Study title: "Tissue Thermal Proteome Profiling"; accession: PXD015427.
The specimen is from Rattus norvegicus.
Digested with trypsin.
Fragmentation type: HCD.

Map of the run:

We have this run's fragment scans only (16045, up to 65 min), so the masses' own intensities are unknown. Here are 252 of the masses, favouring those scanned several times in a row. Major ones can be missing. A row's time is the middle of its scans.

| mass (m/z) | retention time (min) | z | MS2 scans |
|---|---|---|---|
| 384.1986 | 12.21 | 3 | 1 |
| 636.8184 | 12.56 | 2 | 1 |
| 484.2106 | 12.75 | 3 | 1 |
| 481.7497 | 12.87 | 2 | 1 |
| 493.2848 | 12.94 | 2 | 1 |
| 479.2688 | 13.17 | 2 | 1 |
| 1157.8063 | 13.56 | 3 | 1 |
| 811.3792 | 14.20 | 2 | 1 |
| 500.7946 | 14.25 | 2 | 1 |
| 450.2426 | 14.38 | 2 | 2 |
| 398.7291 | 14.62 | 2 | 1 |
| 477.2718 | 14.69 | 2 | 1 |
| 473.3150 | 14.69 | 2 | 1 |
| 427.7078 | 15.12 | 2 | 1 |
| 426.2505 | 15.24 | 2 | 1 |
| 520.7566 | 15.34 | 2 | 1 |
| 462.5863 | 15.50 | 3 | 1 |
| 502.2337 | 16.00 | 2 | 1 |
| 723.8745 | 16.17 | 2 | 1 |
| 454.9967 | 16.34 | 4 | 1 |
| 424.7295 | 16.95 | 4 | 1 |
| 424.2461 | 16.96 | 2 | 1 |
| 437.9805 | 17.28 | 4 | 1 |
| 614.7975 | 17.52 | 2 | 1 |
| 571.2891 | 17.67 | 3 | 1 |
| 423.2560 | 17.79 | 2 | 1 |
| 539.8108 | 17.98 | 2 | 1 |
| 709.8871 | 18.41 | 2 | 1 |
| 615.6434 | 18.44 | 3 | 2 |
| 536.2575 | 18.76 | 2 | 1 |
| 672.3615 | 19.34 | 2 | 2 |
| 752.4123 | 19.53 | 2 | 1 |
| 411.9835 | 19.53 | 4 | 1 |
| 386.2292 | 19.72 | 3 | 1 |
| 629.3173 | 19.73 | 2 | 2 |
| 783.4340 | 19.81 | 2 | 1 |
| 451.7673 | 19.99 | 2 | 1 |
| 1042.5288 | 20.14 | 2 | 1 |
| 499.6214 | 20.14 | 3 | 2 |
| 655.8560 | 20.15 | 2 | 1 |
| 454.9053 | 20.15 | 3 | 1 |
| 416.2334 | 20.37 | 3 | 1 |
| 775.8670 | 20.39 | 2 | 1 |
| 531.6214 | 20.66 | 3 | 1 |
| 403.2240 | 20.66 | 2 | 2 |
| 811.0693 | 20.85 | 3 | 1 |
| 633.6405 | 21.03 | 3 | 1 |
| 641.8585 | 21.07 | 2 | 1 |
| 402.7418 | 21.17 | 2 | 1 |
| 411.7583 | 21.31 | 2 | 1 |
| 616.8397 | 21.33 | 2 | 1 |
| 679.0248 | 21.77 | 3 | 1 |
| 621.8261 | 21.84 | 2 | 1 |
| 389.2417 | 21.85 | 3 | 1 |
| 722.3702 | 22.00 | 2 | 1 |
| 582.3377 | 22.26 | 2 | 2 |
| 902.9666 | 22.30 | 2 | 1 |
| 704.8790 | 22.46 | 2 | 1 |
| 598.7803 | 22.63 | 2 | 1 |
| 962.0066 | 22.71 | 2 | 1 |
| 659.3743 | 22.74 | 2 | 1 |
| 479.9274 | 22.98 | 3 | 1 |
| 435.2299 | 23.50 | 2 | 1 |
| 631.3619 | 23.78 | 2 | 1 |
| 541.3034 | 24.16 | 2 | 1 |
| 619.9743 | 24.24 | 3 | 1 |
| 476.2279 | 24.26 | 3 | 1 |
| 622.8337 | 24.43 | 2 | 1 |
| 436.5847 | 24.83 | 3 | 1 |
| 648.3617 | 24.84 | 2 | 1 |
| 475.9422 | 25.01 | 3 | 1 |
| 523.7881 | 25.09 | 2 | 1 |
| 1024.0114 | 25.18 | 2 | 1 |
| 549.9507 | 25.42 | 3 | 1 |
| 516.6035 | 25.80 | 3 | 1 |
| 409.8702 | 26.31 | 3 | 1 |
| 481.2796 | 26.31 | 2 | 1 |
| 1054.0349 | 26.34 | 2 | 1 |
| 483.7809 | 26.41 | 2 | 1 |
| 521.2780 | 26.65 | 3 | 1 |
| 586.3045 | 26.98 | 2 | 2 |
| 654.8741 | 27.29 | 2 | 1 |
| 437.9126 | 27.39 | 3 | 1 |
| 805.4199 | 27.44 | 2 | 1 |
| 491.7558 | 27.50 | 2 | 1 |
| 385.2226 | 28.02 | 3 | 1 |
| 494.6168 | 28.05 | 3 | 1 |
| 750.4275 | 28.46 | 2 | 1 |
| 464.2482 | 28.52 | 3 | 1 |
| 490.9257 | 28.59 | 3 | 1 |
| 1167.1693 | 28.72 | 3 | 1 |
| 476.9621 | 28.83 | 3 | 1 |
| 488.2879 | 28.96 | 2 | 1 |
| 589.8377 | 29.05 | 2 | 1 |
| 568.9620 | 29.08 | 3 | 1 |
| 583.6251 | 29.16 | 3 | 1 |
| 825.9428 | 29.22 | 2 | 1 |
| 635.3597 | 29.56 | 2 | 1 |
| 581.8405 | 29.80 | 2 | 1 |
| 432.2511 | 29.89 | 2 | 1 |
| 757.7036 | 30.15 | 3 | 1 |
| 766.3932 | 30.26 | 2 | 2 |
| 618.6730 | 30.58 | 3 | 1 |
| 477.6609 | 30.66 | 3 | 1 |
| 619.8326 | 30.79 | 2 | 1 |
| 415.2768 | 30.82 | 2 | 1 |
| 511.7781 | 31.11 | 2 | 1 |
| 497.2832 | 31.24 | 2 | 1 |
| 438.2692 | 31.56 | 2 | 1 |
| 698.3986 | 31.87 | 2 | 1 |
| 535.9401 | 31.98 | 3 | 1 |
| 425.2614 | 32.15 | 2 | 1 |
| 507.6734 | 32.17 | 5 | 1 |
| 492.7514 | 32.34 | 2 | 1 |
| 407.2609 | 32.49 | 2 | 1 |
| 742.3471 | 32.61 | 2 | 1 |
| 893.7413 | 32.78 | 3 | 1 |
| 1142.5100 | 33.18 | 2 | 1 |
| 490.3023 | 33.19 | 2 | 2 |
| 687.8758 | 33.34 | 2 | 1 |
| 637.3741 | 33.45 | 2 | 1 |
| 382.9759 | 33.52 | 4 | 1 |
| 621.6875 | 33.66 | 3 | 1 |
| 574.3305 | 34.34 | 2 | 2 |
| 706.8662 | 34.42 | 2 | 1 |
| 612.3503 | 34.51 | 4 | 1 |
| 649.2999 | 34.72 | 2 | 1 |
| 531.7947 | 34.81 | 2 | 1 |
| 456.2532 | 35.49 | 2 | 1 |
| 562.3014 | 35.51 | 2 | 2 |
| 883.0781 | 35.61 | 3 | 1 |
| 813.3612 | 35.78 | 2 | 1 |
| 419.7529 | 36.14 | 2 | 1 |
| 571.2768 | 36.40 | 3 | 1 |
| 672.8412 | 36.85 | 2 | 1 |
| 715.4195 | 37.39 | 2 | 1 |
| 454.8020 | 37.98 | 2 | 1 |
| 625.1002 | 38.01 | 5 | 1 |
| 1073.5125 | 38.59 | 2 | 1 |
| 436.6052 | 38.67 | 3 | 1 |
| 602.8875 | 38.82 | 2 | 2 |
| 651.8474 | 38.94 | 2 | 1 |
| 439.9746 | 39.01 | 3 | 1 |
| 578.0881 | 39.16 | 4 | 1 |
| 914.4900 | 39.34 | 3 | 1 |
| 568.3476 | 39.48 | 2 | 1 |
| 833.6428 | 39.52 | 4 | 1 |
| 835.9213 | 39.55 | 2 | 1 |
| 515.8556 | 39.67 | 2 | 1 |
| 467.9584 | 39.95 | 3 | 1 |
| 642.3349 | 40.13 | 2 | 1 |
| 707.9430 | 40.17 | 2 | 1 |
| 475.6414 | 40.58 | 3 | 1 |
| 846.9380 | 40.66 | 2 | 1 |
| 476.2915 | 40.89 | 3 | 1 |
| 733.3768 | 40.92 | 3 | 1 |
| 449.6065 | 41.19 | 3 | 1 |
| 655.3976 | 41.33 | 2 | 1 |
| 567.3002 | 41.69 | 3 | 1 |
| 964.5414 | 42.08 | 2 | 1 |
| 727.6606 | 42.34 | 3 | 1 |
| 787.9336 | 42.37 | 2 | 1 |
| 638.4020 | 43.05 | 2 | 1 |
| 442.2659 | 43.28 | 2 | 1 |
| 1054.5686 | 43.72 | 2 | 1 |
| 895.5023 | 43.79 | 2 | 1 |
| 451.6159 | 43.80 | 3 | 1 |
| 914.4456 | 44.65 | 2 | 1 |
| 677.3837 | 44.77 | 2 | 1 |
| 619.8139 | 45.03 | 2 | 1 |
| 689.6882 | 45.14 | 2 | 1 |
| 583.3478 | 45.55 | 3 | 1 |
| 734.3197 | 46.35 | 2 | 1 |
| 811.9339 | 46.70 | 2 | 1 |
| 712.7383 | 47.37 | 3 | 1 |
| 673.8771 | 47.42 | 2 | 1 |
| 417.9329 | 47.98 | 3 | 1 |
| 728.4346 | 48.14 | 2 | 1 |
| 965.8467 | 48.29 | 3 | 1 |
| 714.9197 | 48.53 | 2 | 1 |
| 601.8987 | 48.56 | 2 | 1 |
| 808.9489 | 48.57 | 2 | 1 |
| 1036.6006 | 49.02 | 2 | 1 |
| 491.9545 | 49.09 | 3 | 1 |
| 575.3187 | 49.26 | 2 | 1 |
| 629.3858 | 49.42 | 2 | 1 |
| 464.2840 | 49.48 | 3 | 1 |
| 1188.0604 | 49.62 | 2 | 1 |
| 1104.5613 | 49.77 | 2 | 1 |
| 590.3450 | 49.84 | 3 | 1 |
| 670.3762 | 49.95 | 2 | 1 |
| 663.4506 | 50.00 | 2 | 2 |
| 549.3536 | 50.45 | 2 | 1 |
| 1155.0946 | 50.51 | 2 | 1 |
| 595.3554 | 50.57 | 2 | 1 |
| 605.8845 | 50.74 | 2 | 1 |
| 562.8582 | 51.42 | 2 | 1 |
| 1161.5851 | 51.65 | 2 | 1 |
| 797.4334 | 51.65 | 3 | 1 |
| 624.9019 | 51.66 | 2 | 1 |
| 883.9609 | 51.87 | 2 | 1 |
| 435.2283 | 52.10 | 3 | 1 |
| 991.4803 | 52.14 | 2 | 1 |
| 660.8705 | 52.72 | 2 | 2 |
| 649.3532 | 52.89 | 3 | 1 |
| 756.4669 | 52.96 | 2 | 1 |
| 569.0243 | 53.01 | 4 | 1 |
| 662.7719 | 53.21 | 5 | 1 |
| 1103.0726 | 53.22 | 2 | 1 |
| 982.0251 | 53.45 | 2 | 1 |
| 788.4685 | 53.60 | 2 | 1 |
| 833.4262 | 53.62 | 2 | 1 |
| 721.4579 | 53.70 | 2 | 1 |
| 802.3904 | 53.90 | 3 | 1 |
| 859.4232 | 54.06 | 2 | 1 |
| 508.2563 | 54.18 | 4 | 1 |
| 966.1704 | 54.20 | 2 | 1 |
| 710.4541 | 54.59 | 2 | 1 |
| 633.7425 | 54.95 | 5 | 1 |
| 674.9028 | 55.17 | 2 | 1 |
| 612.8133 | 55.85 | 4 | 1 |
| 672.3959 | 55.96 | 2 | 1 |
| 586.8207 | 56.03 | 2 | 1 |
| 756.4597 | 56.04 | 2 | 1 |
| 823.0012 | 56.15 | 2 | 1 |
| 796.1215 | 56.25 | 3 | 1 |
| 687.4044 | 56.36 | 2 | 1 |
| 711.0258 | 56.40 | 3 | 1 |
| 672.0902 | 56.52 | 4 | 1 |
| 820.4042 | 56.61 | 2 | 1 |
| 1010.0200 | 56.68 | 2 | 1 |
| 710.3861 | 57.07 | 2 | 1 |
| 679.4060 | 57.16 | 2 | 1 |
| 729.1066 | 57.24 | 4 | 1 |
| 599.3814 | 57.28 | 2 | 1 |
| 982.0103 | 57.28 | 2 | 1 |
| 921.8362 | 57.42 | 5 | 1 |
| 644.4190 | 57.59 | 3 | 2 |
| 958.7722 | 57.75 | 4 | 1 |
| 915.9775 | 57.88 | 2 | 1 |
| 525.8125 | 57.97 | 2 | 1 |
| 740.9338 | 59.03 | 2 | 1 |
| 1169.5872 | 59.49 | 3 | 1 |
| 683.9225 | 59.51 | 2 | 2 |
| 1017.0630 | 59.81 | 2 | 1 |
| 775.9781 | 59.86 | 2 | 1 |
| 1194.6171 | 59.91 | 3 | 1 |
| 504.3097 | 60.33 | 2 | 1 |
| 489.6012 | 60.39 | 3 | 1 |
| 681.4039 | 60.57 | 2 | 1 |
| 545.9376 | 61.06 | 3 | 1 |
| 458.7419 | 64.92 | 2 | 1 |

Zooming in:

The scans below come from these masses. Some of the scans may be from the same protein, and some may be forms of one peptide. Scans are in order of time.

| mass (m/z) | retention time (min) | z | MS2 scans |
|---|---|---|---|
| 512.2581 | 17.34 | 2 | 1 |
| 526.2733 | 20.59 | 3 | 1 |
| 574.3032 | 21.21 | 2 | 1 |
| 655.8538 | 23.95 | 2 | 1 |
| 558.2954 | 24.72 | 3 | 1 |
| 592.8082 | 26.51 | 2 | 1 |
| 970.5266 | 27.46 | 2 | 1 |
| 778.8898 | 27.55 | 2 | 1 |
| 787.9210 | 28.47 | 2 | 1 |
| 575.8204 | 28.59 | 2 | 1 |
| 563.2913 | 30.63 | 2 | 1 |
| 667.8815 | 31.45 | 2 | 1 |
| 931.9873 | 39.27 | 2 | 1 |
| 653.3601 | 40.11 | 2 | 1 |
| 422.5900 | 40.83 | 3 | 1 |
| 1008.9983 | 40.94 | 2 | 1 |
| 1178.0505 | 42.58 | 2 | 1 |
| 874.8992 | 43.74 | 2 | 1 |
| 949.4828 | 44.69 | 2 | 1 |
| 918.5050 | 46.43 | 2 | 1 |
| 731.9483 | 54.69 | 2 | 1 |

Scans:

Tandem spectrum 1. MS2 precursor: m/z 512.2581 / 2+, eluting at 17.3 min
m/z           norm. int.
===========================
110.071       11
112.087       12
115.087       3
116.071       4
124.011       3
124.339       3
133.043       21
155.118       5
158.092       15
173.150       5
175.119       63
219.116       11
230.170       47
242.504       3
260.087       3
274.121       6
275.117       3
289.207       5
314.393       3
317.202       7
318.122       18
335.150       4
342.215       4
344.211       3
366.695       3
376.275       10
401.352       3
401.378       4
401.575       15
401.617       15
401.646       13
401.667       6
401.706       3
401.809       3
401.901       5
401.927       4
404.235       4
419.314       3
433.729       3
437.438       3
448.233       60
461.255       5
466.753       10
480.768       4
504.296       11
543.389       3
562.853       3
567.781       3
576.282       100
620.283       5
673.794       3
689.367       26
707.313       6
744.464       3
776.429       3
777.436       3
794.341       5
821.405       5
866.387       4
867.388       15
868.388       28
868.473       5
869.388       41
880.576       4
What each peak is: y(1)+ +R (175.12) | y(2)+ +C[+57.0215] (335.15) | y(3)+ +L (448.23) | y(5)+ +GD (620.28) | y(6)+ +S (707.31) | b(1)+ +[+229.1629]-S (317.20) | b(2)+ +S (404.24) | b(3)+ +G (461.26) | b(4)+ +D (576.28) | b(5)+ +L (689.37) | y(1)-NH3+ (158.09) | y(2)-NH3+ (318.12) | a(1)+ (289.21) | internal-SGD (260.09) | internal-LC[+57.0215] (274.12) | R-NH3 immonium (112.09) | C(cam) immonium (133.04) | cleaved tag (230.17)
Top hit: [+229.1629]-SSGDLC[+57.0215]R (confident)
From: FCH and mu domain containing endocytic adaptor 1 (Fcho1, D3ZIM5)

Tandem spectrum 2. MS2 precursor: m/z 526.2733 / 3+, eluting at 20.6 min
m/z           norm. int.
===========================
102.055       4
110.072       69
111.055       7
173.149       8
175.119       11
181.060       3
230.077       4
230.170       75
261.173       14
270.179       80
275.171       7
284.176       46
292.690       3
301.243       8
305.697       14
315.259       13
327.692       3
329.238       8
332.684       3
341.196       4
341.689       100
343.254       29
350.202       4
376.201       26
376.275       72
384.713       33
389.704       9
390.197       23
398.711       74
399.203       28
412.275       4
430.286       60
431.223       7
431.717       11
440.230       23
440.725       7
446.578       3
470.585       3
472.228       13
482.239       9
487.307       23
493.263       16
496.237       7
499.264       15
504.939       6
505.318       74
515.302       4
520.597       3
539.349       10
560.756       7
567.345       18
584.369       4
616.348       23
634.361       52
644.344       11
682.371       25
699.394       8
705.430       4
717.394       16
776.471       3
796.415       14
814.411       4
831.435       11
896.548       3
What each peak is: y(1)+ +K[+229.1629] (376.28) | y(2)+ +E (505.32) | y(3)+ +E (634.36) | b(1)+ +[+229.1629]-L (343.25) | b(2)+ +S (430.29) | b(3)+ +H (567.35) | b(3)++ (284.18) | b(4)+ +D (682.37) | b(4)++ (341.69) | b(5)+ +N (796.42) | b(5)++ (398.71) | b(6)++ +M[+15.9949] (472.23) | y(2)-H2O+ (487.31) | y(3)-H2O+ (616.35) | y(4)-CH4SO+ (717.39) | y(5)-CH4SO+ (831.44) | b(2)-H2O+ (412.28) | b(3)-H2O++ (275.17) | b(4)-H2O++ (332.68) | b(5)-H2O++ (389.70) | b(5)-NH3++ (390.20) | a(1)+ (315.26) | a(3)+ (539.35) | precursor-CH4SO+++ (504.94) | precursor-NH3+++ (520.60) | internal-DN (230.08) | E immonium (102.06) | H immonium (110.07) | cleaved tag (230.17)
Top hit: [+229.1629]-LSHDNM[+15.9949]EEK[+229.1629] (confident)
From: Serine/threonine-protein phosphatase 1 regulatory subunit 10 (Ppp1r10, O55000)

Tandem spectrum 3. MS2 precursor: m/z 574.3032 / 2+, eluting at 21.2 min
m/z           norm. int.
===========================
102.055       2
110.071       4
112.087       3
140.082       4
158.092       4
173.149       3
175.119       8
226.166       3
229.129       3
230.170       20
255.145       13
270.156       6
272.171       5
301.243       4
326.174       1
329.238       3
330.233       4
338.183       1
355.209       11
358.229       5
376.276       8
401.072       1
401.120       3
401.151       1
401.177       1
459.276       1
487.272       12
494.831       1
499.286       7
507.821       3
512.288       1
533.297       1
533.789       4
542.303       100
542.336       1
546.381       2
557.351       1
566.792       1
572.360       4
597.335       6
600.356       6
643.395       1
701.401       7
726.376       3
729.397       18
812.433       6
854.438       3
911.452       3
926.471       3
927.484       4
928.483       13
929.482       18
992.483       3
What each peak is: y(1)+ +R (175.12) | y(2)+ +P (272.17) | b(1)+ +[+229.1629]-Q (358.23) | b(2)+ +E (487.27) | b(3)+ +I (600.36) | b(4)+ +E (729.40) | y(1)-NH3+ (158.09) | y(2)-NH3+ (255.15) | y(3)-CH4SO+ (355.21) | y(5)-CH4SO+ (597.34) | y(6)-CH4SO+ (726.38) | b(5)-CH4SO+ (812.43) | a(1)+ (330.23) | a(2)+ (459.28) | a(3)+ (572.36) | a(4)+ (701.40) | precursor-CH4SO++ (542.30) | E immonium (102.06) | R-NH3 immonium (112.09) | cleaved tag (230.17)
Top hit: [+229.1629]-QEIEM[+15.9949]PR (confident)
From: Signal transducing adaptor family member 1 (Stap1, A0ABK0LV17)

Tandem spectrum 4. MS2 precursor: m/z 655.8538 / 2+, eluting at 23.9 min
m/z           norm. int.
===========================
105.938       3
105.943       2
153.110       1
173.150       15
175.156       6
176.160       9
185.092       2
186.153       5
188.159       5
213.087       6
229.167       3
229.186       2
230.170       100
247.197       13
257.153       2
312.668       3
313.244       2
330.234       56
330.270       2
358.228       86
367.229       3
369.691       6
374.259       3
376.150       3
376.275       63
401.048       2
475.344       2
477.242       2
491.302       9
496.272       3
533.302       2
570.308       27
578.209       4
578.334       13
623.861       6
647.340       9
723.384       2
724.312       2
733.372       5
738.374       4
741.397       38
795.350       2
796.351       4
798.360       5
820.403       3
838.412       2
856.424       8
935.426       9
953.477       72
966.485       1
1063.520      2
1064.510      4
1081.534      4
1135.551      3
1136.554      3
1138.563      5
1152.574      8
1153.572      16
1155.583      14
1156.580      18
What each peak is: y(1)+ +K[+229.1629] (376.28) | y(2)+ +D (491.30) | y(3)+ +S (578.33) | y(4)+ +Y (741.40) | y(5)+ +D (856.42) | y(6)+ +P (953.48) | y(6)++ (477.24) | b(1)+ +[+229.1629]-Q (358.23) | b(3)+ +PD (570.31) | b(4)+ +Y (733.37) | b(5)+ +S (820.40) | b(6)+ +D (935.43) | y(4)-H2O+ (723.38) | y(5)-H2O+ (838.41) | a(1)+ (330.23) | precursor-NH3++ (647.34) | internal-PD-CO (185.09) | internal-PD (213.09) | internal-PDY (376.15) | internal-PDYSD (578.21) | cleaved tag (230.17)
Top hit: [+229.1629]-QPDYSDK[+229.1629] (confident)
From: Serine/threonine-protein phosphatase 1 regulatory subunit 10 (Ppp1r10, O55000)

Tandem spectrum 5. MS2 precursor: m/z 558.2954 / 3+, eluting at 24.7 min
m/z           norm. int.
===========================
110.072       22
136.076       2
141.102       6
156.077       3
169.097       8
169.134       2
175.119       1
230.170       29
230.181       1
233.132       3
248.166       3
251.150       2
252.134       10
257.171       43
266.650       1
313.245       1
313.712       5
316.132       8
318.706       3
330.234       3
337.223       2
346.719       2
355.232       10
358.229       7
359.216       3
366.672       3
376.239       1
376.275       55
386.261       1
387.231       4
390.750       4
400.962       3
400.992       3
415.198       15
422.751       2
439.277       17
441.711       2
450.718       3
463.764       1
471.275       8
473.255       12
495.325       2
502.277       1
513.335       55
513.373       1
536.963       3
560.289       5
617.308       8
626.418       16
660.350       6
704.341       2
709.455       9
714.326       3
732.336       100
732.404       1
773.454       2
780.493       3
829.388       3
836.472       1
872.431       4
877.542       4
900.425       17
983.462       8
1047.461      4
What each peak is: y(1)+ +K[+229.1629] (376.28) | y(2)+ +H (513.34) | y(2)++ (257.17) | y(3)+ +I (626.42) | y(3)++ (313.71) | y(4)+ +M[+15.9949] (773.45) | y(4)++ (387.23) | y(5)++ +A (422.75) | y(6)++ +P (471.28) | b(1)+ +[+229.1629]-Q (358.23) | b(2)+ +D (473.26) | b(3)+ +S (560.29) | b(4)+ +G (617.31) | b(5)+ +D (732.34) | b(6)+ +P (829.39) | b(7)+ +A (900.43) | b(8)+ +M[+15.9949] (1047.46) | y(2)-H2O+ (495.33) | y(4)-CH4SO+ (709.46) | y(4)-CH4SO++ (355.23) | y(5)-CH4SO+ (780.49) | y(5)-CH4SO++ (390.75) | y(6)-CH4SO+ (877.54) | y(6)-CH4SO++ (439.28) | b(5)-H2O+ (714.33) | b(8)-CH4SO+ (983.46) | a(1)+ (330.23) | a(5)+ (704.34) | a(7)+ (872.43) | precursor-CH4SO+++ (536.96) | internal-PA-CO (141.10) | internal-PA (169.10) | internal-IH (251.15) | internal-PAM[+15.9949] (316.13) | H immonium (110.07) | cleaved tag (230.17)
Top hit: [+229.1629]-QDSGDPAM[+15.9949]IHK[+229.1629] (confident)
From: Multimerin-1 (Mmrn1, D4A3E0)

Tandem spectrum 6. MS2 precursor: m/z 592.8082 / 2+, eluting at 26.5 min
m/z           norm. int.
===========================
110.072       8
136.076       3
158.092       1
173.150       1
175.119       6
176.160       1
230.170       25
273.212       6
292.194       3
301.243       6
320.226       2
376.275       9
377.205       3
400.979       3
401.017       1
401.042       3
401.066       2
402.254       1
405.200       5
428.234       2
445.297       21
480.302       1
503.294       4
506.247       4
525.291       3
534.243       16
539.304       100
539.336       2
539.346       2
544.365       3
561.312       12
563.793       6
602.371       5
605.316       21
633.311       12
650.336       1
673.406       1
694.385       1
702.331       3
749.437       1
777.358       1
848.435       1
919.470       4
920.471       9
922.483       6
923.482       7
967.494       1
What each peak is: no ion series assigned
Top hit: unassigned

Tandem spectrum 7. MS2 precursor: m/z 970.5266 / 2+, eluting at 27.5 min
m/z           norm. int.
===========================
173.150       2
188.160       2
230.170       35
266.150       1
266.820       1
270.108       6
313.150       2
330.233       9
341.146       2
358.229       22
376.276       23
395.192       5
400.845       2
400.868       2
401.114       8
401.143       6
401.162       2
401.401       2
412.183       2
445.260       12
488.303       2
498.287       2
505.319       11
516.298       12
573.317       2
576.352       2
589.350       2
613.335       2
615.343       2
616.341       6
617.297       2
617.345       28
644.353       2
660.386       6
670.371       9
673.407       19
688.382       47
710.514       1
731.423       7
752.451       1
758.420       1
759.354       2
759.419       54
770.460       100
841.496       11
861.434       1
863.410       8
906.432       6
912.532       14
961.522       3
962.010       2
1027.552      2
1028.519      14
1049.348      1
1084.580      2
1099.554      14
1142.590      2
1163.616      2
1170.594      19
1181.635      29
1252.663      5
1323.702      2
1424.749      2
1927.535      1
What each peak is: y(1)+ +K[+229.1629] (376.28) | y(2)+ +E (505.32) | y(3)+ +A (576.35) | y(4)+ +P (673.41) | y(5)+ +P (770.46) | y(6)+ +A (841.50) | y(7)+ +A (912.53) | y(8)+ +D (1027.55) | y(9)+ +G (1084.58) | y(10)+ +P (1181.64) | y(11)+ +A (1252.66) | y(12)+ +A (1323.70) | y(13)+ +T (1424.75) | b(1)+ +[+229.1629]-Q (358.23) | b(2)+ +S (445.26) | b(3)+ +A (516.30) | b(4)+ +T (617.35) | b(5)+ +A (688.38) | b(6)+ +A (759.42) | b(9)+ +PGD (1028.52) | b(10)+ +A (1099.55) | b(11)+ +A (1170.59) | y(5)-H2O+ (752.45) | y(10)-H2O+ (1163.62) | b(3)-H2O+ (498.29) | b(5)-H2O+ (670.37) | a(1)+ (330.23) | a(3)+ (488.30) | a(4)+ (589.35) | a(5)+ (660.39) | a(6)+ (731.42) | precursor-H2O++ (961.52) | precursor-NH3++ (962.01) | internal-APP (266.15) | internal-PGD (270.11) | internal-APGD (341.15) | internal-PPAE (395.19) | internal-PGDAA (412.18) | cleaved tag (230.17)
Top hit: [+229.1629]-QSATAAPGDAAPPAEK[+229.1629] (confident)
From: Serine/threonine-protein phosphatase 1 regulatory subunit 10 (Ppp1r10, O55000)

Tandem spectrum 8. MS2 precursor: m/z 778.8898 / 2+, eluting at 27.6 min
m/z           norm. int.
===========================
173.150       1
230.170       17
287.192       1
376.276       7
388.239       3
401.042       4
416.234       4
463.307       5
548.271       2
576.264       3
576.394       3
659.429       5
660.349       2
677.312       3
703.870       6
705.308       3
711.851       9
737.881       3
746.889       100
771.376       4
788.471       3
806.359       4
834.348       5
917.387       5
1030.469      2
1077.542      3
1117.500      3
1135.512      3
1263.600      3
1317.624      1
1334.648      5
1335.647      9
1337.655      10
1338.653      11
What each peak is: y(1)+ +K[+229.1629] (376.28) | y(2)+ +S (463.31) | y(3)+ +L (576.39) | b(1)+ +[+229.1629]-G (287.19) | b(2)+ +E (416.23) | b(3)+ +C[+57.0215] (576.26) | b(4)+ +E (705.31) | b(5)+ +E (834.35) | y(4)-CH4SO+ (659.43) | y(5)-CH4SO+ (788.47) | y(7)-CH4SO+ (1077.54) | b(6)-CH4SO+ (917.39) | b(7)-CH4SO+ (1030.47) | b(8)-CH4SO+ (1117.50) | a(2)+ (388.24) | a(3)+ (548.27) | a(4)+ (677.31) | a(5)+ (806.36) | precursor-CH4SO++ (746.89) | cleaved tag (230.17)
Top hit: [+229.1629]-GEC[+57.0215]EEM[+15.9949]LSK[+229.1629] (fairly confident)
From: Multimerin-1 (Mmrn1, D4A3E0)

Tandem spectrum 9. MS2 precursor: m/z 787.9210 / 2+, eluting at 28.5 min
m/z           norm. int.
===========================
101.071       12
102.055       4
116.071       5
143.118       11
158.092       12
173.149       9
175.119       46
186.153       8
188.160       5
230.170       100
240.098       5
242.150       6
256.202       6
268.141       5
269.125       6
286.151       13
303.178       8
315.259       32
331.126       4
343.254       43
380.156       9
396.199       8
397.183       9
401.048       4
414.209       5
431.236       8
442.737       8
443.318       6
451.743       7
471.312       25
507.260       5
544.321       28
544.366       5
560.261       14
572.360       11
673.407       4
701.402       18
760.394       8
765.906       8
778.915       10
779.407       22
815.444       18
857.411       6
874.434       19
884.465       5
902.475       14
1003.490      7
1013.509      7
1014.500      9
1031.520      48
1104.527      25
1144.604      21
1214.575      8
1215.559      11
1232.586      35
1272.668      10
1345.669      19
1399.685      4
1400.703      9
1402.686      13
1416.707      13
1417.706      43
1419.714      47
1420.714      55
What each peak is: y(1)+ +R (175.12) | y(2)+ +Q (303.18) | y(3)+ +Q (431.24) | y(4)+ +L (544.32) | y(6)+ +SE (760.39) | y(7)+ +N (874.43) | y(9)+ +TE (1104.53) | y(10)+ +Q (1232.59) | b(1)+ +[+229.1629]-L (343.25) | b(2)+ +Q (471.31) | b(3)+ +T (572.36) | b(4)+ +E (701.40) | b(5)+ +N (815.44) | b(6)+ +S (902.48) | b(7)+ +E (1031.52) | b(8)+ +L (1144.60) | b(9)+ +Q (1272.67) | y(1)-NH3+ (158.09) | y(2)-NH3+ (286.15) | y(3)-NH3+ (414.21) | y(7)-NH3+ (857.41) | y(10)-H2O+ (1214.58) | y(10)-NH3+ (1215.56) | b(6)-H2O+ (884.47) | b(7)-H2O+ (1013.51) | b(7)-NH3+ (1014.50) | a(1)+ (315.26) | a(2)+ (443.32) | a(3)+ (544.37) | a(4)+ (673.41) | precursor-H2O++ (778.92) | precursor-NH3++ (779.41) | internal-LQ (242.15) | internal-ENS (331.13) | Q immonium (101.07) | E immonium (102.06) | cleaved tag (230.17)
Top hit: [+229.1629]-LQTENSELQQR (confident)
From: General vesicular transport factor p115 (Uso1, P41542)

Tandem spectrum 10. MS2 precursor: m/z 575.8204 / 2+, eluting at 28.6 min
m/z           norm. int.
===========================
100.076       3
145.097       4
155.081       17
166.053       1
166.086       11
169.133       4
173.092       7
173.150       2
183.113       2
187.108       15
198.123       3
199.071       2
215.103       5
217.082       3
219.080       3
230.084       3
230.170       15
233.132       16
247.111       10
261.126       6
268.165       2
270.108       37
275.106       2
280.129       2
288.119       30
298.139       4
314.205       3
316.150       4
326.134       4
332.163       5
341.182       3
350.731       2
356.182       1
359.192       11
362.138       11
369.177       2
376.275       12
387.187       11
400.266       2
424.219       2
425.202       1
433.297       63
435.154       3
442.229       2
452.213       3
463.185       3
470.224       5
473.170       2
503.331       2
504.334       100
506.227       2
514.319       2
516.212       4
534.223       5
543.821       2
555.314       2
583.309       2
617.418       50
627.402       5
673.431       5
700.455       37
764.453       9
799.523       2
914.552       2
What each peak is: y(1)+ +K[+229.1629] (376.28) | y(2)+ +G (433.30) | y(3)+ +A (504.33) | y(4)+ +I (617.42) | y(5)+ +M[+15.9949] (764.45) | b(2)+ +AT (173.09) | b(3)+ +D (288.12) | b(4)+ +V (387.19) | b(5)+ +M[+15.9949] (534.22) | y(5)-CH4SO+ (700.46) | y(6)-CH4SO+ (799.52) | y(7)-CH4SO+ (914.55) | b(2)-H2O+ (155.08) | b(3)-H2O+ (270.11) | b(4)-H2O+ (369.18) | b(5)-CH4SO+ (470.22) | b(5)-H2O+ (516.21) | b(6)-CH4SO+ (583.31) | a(2)+ (145.10) | a(4)+ (359.19) | a(5)+ (506.23) | precursor-CH4SO++ (543.82) | internal-DV-CO (187.11) | internal-TD-H2O (199.07) | internal-DV (215.10) | internal-TD (217.08) | internal-M[+15.9949]I-CO (233.13) | internal-VM[+15.9949] (247.11) | internal-M[+15.9949]I (261.13) | internal-TDV-H2O (298.14) | internal-TDV (316.15) | internal-M[+15.9949]IA (332.16) | internal-DVM[+15.9949] (362.14) | internal-TDVM[+15.9949] (463.19) | cleaved tag (230.17)
Top hit: ATDVM[+15.9949]IAGK[+229.1629] (confident)
From: Adenosylhomocysteinase (Ahcy, P10760)

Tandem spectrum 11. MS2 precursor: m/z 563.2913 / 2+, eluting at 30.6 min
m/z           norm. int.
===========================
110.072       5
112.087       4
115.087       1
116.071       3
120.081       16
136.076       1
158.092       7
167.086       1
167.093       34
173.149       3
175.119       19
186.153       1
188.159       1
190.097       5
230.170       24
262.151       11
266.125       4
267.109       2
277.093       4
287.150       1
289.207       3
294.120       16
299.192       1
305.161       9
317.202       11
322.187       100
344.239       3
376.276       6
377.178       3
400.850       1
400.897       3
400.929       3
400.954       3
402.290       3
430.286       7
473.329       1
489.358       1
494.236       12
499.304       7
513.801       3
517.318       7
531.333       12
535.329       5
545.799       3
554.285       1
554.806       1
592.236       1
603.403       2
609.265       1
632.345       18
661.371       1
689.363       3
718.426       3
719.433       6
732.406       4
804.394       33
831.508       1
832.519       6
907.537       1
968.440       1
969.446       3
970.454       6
What each peak is: y(1)+ +R (175.12) | y(2)+ +F (322.19) | y(4)+ +GD (494.24) | y(5)+ +N[+0.9840] (609.27) | b(1)+ +[+229.1629]-S (317.20) | b(2)+ +L (430.29) | b(3)+ +S (517.32) | b(4)+ +N[+0.9840] (632.35) | b(5)+ +G (689.36) | b(6)+ +D (804.39) | y(1)-NH3+ (158.09) | y(2)-NH3+ (305.16) | y(5)-NH3+ (592.24) | b(3)-H2O+ (499.30) | a(1)+ (289.21) | a(2)+ (402.29) | a(5)+ (661.37) | precursor-H2O++ (554.29) | R-NH3 immonium (112.09) | F immonium (120.08) | cleaved tag (230.17)
Top hit: [+229.1629]-SLSN[+0.9840]GDFR (confident)
From: Complement C1r subcomponent (C1r, B5DEH7)

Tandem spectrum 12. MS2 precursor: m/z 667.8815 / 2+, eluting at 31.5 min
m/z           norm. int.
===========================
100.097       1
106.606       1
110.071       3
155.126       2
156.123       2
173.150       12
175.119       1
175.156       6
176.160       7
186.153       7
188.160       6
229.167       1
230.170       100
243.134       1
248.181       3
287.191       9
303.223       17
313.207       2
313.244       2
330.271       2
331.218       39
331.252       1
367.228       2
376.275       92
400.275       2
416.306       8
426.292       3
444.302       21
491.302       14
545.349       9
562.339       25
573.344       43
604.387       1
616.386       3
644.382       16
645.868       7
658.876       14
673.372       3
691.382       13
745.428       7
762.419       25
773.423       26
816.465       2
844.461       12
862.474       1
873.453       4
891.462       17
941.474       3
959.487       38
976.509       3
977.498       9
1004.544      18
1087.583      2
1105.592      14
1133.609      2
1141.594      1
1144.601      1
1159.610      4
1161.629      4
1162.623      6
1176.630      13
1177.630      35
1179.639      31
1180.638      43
What each peak is: y(1)+ +K[+229.1629] (376.28) | y(2)+ +D (491.30) | y(3)+ +A (562.34) | y(4)+ +E (691.38) | y(5)+ +A (762.42) | y(6)+ +E (891.46) | y(7)+ +L (1004.54) | b(1)+ +[+229.1629]-T (331.22) | b(2)+ +L (444.30) | b(3)+ +E (573.34) | b(4)+ +A (644.38) | b(5)+ +E (773.42) | b(6)+ +A (844.46) | b(7)+ +D (959.49) | y(4)-H2O+ (673.37) | y(6)-H2O+ (873.45) | b(2)-H2O+ (426.29) | b(7)-H2O+ (941.47) | a(1)+ (303.22) | a(2)+ (416.31) | a(3)+ (545.35) | a(4)+ (616.39) | a(5)+ (745.43) | a(6)+ (816.47) | precursor-H2O++ (658.88) | internal-LE (243.13) | cleaved tag (230.17)
Top hit: [+229.1629]-TLEAEADK[+229.1629] (confident)
From: Metalloendopeptidase OMA1, mitochondrial (Oma1, D3ZS74)

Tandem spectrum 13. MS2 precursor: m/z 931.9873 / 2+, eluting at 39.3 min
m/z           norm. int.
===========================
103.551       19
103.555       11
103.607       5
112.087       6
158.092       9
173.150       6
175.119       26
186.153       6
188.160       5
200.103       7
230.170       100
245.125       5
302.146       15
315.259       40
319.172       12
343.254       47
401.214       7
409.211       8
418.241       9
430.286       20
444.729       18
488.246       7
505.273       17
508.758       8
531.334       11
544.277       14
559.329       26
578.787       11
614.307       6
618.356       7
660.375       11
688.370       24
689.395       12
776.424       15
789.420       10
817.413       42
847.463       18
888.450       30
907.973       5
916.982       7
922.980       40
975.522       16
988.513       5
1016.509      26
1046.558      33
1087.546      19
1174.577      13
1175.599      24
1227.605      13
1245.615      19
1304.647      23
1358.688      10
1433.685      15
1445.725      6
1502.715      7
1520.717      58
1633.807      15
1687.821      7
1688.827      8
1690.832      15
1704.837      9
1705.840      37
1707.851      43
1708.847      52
What each peak is: y(1)+ +R (175.12) | y(3)+ +GS (319.17) | y(4)+ +V (418.24) | y(5)+ +S (505.27) | y(6)+ +I (618.36) | y(7)+ +A (689.40) | y(8)+ +S (776.42) | y(9)+ +A (847.46) | y(10)+ +Q (975.52) | y(11)+ +A (1046.56) | y(12)+ +E (1175.60) | y(13)+ +E (1304.65) | y(14)+ +E (1433.69) | y(15)+ +S (1520.72) | b(1)+ +[+229.1629]-L (343.25) | b(2)+ +S (430.29) | b(3)+ +E (559.33) | b(4)+ +E (688.37) | b(5)+ +E (817.41) | b(6)+ +A (888.45) | b(7)+ +Q (1016.51) | b(8)+ +A (1087.55) | b(9)+ +S (1174.58) | b(10)+ +A (1245.62) | b(11)+ +I (1358.69) | b(12)+ +S (1445.73) | y(1)-NH3+ (158.09) | y(2)-NH3+ (245.13) | y(3)-NH3+ (302.15) | y(4)-NH3+ (401.21) | y(5)-NH3+ (488.25) | y(15)-H2O+ (1502.72) | b(10)-H2O+ (1227.61) | a(1)+ (315.26) | a(3)+ (531.33) | a(4)+ (660.38) | a(5)+ (789.42) | a(7)+ (988.51) | precursor-H2O++ (922.98) | internal-AQ (200.10) | R-NH3 immonium (112.09) | cleaved tag (230.17)
Top hit: [+229.1629]-LSEEEAQASAISVGSR (confident)
From: Tubulin-folding cofactor B (Tbcb, Q1RP74)

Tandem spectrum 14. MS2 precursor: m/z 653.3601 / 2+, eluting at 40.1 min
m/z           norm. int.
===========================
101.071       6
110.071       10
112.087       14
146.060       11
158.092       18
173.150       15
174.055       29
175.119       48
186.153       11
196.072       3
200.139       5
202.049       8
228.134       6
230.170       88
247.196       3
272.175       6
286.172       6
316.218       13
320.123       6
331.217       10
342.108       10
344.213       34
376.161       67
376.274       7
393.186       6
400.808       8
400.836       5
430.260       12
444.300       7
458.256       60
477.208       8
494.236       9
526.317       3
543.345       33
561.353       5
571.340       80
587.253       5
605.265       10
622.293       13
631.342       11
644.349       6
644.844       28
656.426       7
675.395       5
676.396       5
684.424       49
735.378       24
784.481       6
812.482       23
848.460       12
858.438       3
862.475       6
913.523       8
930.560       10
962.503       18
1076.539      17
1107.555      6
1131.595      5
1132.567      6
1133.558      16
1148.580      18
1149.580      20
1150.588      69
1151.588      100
What each peak is: y(1)+ +R (175.12) | y(2)+ +W[+31.9898] (393.19) | y(3)+ +T (494.24) | y(4)+ +Q (622.29) | y(5)+ +I (735.38) | y(6)+ +I (848.46) | y(7)+ +N (962.50) | b(1)+ +[+229.1629]-N (344.21) | b(2)+ +N (458.26) | b(3)+ +I (571.34) | b(4)+ +I (684.42) | b(5)+ +Q (812.48) | b(6)+ +T (913.52) | b(7)+ +W[+31.9898] (1131.60) | y(1)-NH3+ (158.09) | y(2)-NH3+ (376.16) | y(3)-NH3+ (477.21) | y(4)-NH3+ (605.27) | a(1)+ (316.22) | a(2)+ (430.26) | a(3)+ (543.35) | a(4)+ (656.43) | precursor-H2O++ (644.35) | precursor-NH3++ (644.84) | internal-NI-CO (200.14) | internal-NI (228.13) | internal-TW[+31.9898] (320.12) | Q immonium (101.07) | R-NH3 immonium (112.09) | cleaved tag (230.17)
Top hit: [+229.1629]-NNIIQTW[+31.9898]R (fairly confident)
From: Glycine--tRNA ligase (Gars1, Q5I0G4)

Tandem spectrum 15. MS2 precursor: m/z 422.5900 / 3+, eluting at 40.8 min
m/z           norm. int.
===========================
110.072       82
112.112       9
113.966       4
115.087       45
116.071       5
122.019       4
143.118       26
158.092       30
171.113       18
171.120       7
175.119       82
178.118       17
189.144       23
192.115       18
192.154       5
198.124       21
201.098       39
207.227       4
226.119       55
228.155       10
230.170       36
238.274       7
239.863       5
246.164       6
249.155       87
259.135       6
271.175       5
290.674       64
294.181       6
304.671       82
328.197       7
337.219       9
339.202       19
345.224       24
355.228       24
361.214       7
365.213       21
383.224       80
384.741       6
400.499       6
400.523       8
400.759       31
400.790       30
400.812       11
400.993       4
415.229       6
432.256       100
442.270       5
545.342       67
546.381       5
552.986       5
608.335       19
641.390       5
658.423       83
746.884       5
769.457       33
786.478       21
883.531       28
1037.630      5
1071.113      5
What each peak is: y(1)+ +R (175.12) | y(3)+ +GI (345.22) | y(4)+ +S (432.26) | y(5)+ +L (545.34) | y(6)+ +L (658.42) | y(7)+ +Q (786.48) | y(8)+ +P (883.53) | y(8)++ (442.27) | b(1)+ +[+229.1629]-H[+15.9949] (383.22) | b(1)++ (192.12) | b(3)+ +PQ (608.34) | b(3)++ (304.67) | b(4)++ +L (361.21) | y(1)-NH3+ (158.09) | y(2)-NH3+ (271.18) | y(3)-NH3+ (328.20) | y(4)-NH3+ (415.23) | y(7)-NH3+ (769.46) | y(7)-H2O++ (384.74) | a(1)+ (355.23) | internal-GI-CO (143.12) | internal-GI (171.11) | internal-PQ-CO (198.12) | internal-PQ (226.12) | internal-PQL (339.20) | H immonium (110.07) | cleaved tag (230.17)
Top hit: [+229.1629]-H[+15.9949]PQLLSGIR (fairly confident)
From: Adenosylhomocysteinase (Ahcy, P10760)

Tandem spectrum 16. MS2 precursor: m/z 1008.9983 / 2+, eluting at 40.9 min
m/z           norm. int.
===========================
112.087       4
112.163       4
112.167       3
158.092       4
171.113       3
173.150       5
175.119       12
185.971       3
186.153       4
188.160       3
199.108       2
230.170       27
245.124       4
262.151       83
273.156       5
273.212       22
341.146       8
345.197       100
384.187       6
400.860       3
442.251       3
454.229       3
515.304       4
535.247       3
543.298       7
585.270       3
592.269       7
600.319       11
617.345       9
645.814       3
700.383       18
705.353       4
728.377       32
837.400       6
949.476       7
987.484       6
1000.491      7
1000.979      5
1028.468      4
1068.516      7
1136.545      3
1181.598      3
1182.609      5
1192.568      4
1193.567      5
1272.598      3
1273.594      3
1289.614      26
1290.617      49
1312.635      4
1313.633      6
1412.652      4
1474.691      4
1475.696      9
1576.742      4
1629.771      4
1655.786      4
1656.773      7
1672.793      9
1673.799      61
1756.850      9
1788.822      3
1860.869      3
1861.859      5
What each peak is: y(1)+ +R (175.12) | y(2)+ +S (262.15) | y(5)+ +GTD (535.25) | y(6)+ +G (592.27) | y(7)+ +L (705.35) | y(9)+ +LM (949.48) | y(12)+ +GGE (1192.57) | y(13)+ +P (1289.61) | y(15)+ +GQ (1474.69) | y(17)+ +PT (1672.79) | b(1)+ +[+229.1629]-D (345.20) | b(2)+ +P (442.25) | b(3)+ +T (543.30) | b(4)+ +G (600.32) | b(5)+ +Q (728.38) | b(9)+ (1068.52) | b(10)+ +L (1181.60) | b(11)+ +M (1312.64) | y(1)-NH3+ (158.09) | y(2)-NH3+ (245.12) | y(13)-NH3+ (1272.60) | a(3)+ (515.30) | a(5)+ (700.38) | precursor-NH3++ (1000.49) | internal-LG (171.11) | internal-PT (199.11) | internal-PGGE (341.15) | internal-PTGQ (384.19) | internal-PGGEL (454.23) | internal-PGGELM (585.27) | R-NH3 immonium (112.09) | cleaved tag (230.17) | b(10)+ isotope (1182.61) | y(12)+ isotope (1193.57) | y(13)-NH3+ isotope (1273.59)
Top hit: [+229.1629]-DPTGQPGGELMLGGTDSR (confident)
From: Cathepsin D (Ctsd, P24268)

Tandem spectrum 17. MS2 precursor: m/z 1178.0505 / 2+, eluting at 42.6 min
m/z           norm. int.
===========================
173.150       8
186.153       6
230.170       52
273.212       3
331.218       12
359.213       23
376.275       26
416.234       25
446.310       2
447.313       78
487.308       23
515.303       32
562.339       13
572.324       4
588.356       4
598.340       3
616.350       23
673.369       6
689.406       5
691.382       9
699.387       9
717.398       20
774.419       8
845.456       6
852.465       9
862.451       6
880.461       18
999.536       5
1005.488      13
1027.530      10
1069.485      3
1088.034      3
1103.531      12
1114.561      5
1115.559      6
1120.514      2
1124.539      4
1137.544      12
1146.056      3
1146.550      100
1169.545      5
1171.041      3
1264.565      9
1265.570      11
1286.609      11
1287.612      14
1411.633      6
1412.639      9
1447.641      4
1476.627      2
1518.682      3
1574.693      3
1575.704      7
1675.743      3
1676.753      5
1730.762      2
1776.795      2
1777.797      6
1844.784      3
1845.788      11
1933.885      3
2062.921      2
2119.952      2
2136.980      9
What each peak is: y(1)+ +K[+229.1629] (376.28) | y(2)+ +A (447.31) | y(3)+ +D (562.34) | y(4)+ +E (691.38) | y(7)+ +C[+57.0215]AM[+15.9949] (1069.49) | b(1)+ +[+229.1629]-E (359.21) | b(2)+ +G (416.23) | b(3)+ +V (515.30) | b(4)+ +T (616.35) | b(5)+ +T (717.40) | b(6)+ +Y (880.46) | b(7)+ +F (1027.53) | b(8)+ +S (1114.56) | b(10)+ +GD (1286.61) | y(4)-H2O+ (673.37) | y(5)-CH4SO+ (774.42) | y(6)-CH4SO+ (845.46) | y(7)-CH4SO+ (1005.49) | y(8)-CH4SO+ (1120.51) | y(10)-CH4SO+ (1264.57) | y(11)-CH4SO+ (1411.63) | y(12)-CH4SO+ (1574.69) | y(13)-CH4SO+ (1675.74) | y(14)-CH4SO+ (1776.80) | b(4)-H2O+ (598.34) | b(5)-H2O+ (699.39) | b(6)-H2O+ (862.45) | b(15)-CH4SO+ (1844.78) | a(1)+ (331.22) | a(3)+ (487.31) | a(4)+ (588.36) | a(5)+ (689.41) | a(6)+ (852.47) | a(7)+ (999.54) | precursor-CH4SO++ (1146.06) | precursor-NH3++ (1169.55) | cleaved tag (230.17) | b(8)+ isotope (1115.56) | y(10)-CH4SO+ isotope (1265.57) | b(10)+ isotope (1287.61) | y(11)-CH4SO+ isotope (1412.64) | y(13)-CH4SO+ isotope (1676.75)
Top hit: [+229.1629]-EGVTTYFSGDC[+57.0215]AM[+15.9949]EDAK[+229.1629] (confident)
From: Dipeptidyl peptidase 3 (Dpp3, O55096)

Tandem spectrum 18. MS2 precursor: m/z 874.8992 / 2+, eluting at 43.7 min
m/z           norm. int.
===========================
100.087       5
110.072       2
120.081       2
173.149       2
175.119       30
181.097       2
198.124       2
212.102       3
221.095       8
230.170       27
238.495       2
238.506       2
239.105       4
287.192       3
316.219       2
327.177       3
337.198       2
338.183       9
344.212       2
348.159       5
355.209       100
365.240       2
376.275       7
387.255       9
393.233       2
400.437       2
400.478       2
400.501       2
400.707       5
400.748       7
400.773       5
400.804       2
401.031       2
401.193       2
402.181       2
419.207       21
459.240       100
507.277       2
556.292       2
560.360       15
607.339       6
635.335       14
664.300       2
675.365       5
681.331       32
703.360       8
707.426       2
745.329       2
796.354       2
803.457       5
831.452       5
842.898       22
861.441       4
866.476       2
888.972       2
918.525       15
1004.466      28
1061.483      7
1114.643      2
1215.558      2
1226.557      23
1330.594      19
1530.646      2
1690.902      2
What each peak is: y(1)+ +R (175.12) | y(3)+ +PM[+15.9949] (419.21) | y(7)+ (745.33) | b(1)+ +[+229.1629]-G (287.19) | b(2)+ +G (344.21) | b(3)+ +D (459.24) | b(4)+ +P (556.29) | b(5)+ +F (703.36) | b(7)+ +WD (1004.47) | b(8)+ +G (1061.48) | b(10)+ +PG (1215.56) | b(11)+ +D (1330.59) | y(3)-CH4SO+ (355.21) | y(3)-H2O+ (401.19) | y(3)-NH3+ (402.18) | y(7)-CH4SO+ (681.33) | y(8)-CH4SO+ (796.35) | y(11)-CH4SO+ (1226.56) | a(2)+ (316.22) | a(5)+ (675.37) | precursor-CH4SO++ (842.90) | internal-GPG (212.10) | F immonium (120.08) | cleaved tag (230.17)
Top hit: [+229.1629]-GGDPFWDGPGDPM[+15.9949]R (confident)
From: Serine/threonine-protein phosphatase 1 regulatory subunit 10 (Ppp1r10, O55000)

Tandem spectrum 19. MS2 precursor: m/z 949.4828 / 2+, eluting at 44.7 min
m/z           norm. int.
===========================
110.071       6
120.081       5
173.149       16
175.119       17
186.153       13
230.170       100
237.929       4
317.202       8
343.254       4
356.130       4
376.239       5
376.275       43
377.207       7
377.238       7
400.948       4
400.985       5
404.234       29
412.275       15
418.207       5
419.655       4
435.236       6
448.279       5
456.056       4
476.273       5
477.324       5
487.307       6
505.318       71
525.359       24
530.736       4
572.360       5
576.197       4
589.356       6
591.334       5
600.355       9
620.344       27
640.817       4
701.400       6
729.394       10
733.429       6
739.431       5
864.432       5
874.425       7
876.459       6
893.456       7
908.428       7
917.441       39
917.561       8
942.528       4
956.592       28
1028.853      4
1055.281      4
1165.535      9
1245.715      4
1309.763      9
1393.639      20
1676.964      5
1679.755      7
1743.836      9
What each peak is: y(1)+ +K[+229.1629] (376.28) | y(2)+ +E (505.32) | y(3)+ +N[+0.9840] (620.34) | y(4)+ +I (733.43) | y(5)+ +C[+57.0215] (893.46) | b(1)+ +[+229.1629]-S (317.20) | b(2)+ +S (404.23) | b(4)+ +PV (600.36) | b(5)+ +E (729.39) | b(6)+ +F (876.46) | b(8)+ +EC[+57.0215] (1165.54) | b(10)+ +IN[+0.9840] (1393.64) | y(2)-H2O+ (487.31) | a(2)+ (376.24) | a(4)+ (572.36) | a(5)+ (701.40) | F immonium (120.08) | cleaved tag (230.17)
Top hit: [+229.1629]-SSPVEFEC[+57.0215]IN[+0.9840]EK[+229.1629] (confident)
From: Copine 3 (Cpne3, D3ZLA3)

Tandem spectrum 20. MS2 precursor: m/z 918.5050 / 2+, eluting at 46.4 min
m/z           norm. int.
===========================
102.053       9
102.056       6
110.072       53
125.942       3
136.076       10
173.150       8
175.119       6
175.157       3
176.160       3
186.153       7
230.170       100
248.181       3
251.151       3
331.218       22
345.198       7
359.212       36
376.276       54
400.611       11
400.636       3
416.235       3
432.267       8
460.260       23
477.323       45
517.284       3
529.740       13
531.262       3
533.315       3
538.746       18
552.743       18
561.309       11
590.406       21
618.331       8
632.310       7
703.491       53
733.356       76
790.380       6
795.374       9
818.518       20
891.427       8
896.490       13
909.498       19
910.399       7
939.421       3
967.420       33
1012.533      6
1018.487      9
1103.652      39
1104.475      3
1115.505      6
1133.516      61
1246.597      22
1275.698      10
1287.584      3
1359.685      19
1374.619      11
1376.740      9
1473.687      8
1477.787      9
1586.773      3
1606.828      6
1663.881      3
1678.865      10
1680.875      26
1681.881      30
What each peak is: y(1)+ +K[+229.1629] (376.28) | y(2)+ +T (477.32) | y(3)+ +L (590.41) | y(4)+ +L (703.49) | y(5)+ +D (818.52) | y(8)+ +GEV (1103.65) | y(10)+ +GD (1275.70) | y(11)+ +T (1376.74) | y(12)+ +T (1477.79) | b(1)+ +[+229.1629]-E (359.21) | b(2)+ +T (460.26) | b(3)+ +T (561.31) | b(4)+ +G (618.33) | b(5)+ +D (733.36) | b(6)+ +G (790.38) | b(8)+ +EV (1018.49) | b(9)+ +D (1133.52) | b(10)+ +L (1246.60) | b(11)+ +L (1359.69) | b(9)-H2O+ (1115.51) | a(1)+ (331.22) | a(2)+ (432.27) | a(3)+ (533.32) | precursor-H2O++ (909.50) | E immonium (102.06) | cleaved tag (230.17)
Top hit: [+229.1629]-ETTGDGEVDLLTK[+229.1629] (confident)
From: ATP binding cassette subfamily F member 2 (Abcf2, A0A096MIV5)

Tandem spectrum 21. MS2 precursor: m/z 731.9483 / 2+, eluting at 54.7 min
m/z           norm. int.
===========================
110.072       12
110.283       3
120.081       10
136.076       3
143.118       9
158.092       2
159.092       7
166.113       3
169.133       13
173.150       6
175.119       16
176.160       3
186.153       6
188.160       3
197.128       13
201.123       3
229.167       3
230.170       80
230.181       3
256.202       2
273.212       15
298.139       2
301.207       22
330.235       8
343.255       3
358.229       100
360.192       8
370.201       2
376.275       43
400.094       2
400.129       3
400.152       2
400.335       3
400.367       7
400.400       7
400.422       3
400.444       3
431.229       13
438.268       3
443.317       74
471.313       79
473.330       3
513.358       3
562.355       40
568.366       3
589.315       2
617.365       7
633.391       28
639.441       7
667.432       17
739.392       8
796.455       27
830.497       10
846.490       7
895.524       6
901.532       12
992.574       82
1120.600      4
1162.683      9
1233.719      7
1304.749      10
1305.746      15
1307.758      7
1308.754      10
What each peak is: no ion series assigned
Top hit: none found

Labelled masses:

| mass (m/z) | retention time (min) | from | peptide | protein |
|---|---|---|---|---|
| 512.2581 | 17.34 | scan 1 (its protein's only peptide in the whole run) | [+229.1629]-SSGDLC[+57.0215]R | Fcho1 (rests on one peptide) |
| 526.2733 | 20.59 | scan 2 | [+229.1629]-LSHDNM[+15.9949]EEK[+229.1629] | Ppp1r10 |
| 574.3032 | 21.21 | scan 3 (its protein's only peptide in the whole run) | [+229.1629]-QEIEM[+15.9949]PR | Stap1 (rests on one peptide) |
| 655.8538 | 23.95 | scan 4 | [+229.1629]-QPDYSDK[+229.1629] | Ppp1r10 |
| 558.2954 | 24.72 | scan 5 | [+229.1629]-QDSGDPAM[+15.9949]IHK[+229.1629] | Mmrn1 |
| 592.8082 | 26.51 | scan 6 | unknown | - |
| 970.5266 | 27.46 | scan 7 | [+229.1629]-QSATAAPGDAAPPAEK[+229.1629] | Ppp1r10 |
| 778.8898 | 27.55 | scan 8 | [+229.1629]-GEC[+57.0215]EEM[+15.9949]LSK[+229.1629] | Mmrn1 |
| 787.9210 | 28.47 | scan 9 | [+229.1629]-LQTENSELQQR | Uso1 |
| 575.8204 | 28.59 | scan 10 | ATDVM[+15.9949]IAGK[+229.1629] | Ahcy |
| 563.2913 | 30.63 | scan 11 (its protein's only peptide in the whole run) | [+229.1629]-SLSN[+0.9840]GDFR | C1r (rests on one peptide) |
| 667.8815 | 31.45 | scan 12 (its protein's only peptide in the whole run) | [+229.1629]-TLEAEADK[+229.1629] | Oma1 (rests on one peptide) |
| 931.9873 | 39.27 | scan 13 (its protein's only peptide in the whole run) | [+229.1629]-LSEEEAQASAISVGSR | Tbcb (rests on one peptide) |
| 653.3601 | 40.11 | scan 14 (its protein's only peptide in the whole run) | [+229.1629]-NNIIQTW[+31.9898]R | Gars1 (rests on one peptide) |
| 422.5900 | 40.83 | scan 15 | [+229.1629]-H[+15.9949]PQLLSGIR | Ahcy |
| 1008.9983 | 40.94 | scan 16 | [+229.1629]-DPTGQPGGELMLGGTDSR | Ctsd |
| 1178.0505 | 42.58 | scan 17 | [+229.1629]-EGVTTYFSGDC[+57.0215]AM[+15.9949]EDAK[+229.1629] | Dpp3 |
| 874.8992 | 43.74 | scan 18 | [+229.1629]-GGDPFWDGPGDPM[+15.9949]R | Ppp1r10 |
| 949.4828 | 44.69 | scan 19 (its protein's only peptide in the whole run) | [+229.1629]-SSPVEFEC[+57.0215]IN[+0.9840]EK[+229.1629] | Cpne3 (rests on one peptide) |
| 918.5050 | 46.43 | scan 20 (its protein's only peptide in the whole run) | [+229.1629]-ETTGDGEVDLLTK[+229.1629] | Abcf2 (rests on one peptide) |
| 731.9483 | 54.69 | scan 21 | unknown | - |

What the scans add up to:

- Scans 2, 4, 7 and 18: 4 peptides of Serine/threonine-protein phosphatase 1 regulatory subunit 10 (Ppp1r10, O55000). These scans cover residues 246-261, 450-458, 603-609 and 675-688 of its 872 residues.
- Scans 5 and 8: 2 peptides of Multimerin-1 (Mmrn1, D4A3E0). These scans cover residues 298-308 and 575-583 of its 1210 residues.
- Scans 10 and 15: 2 peptides of Adenosylhomocysteinase (Ahcy, P10760). These scans cover residues 143-151 and 206-214 of its 432 residues.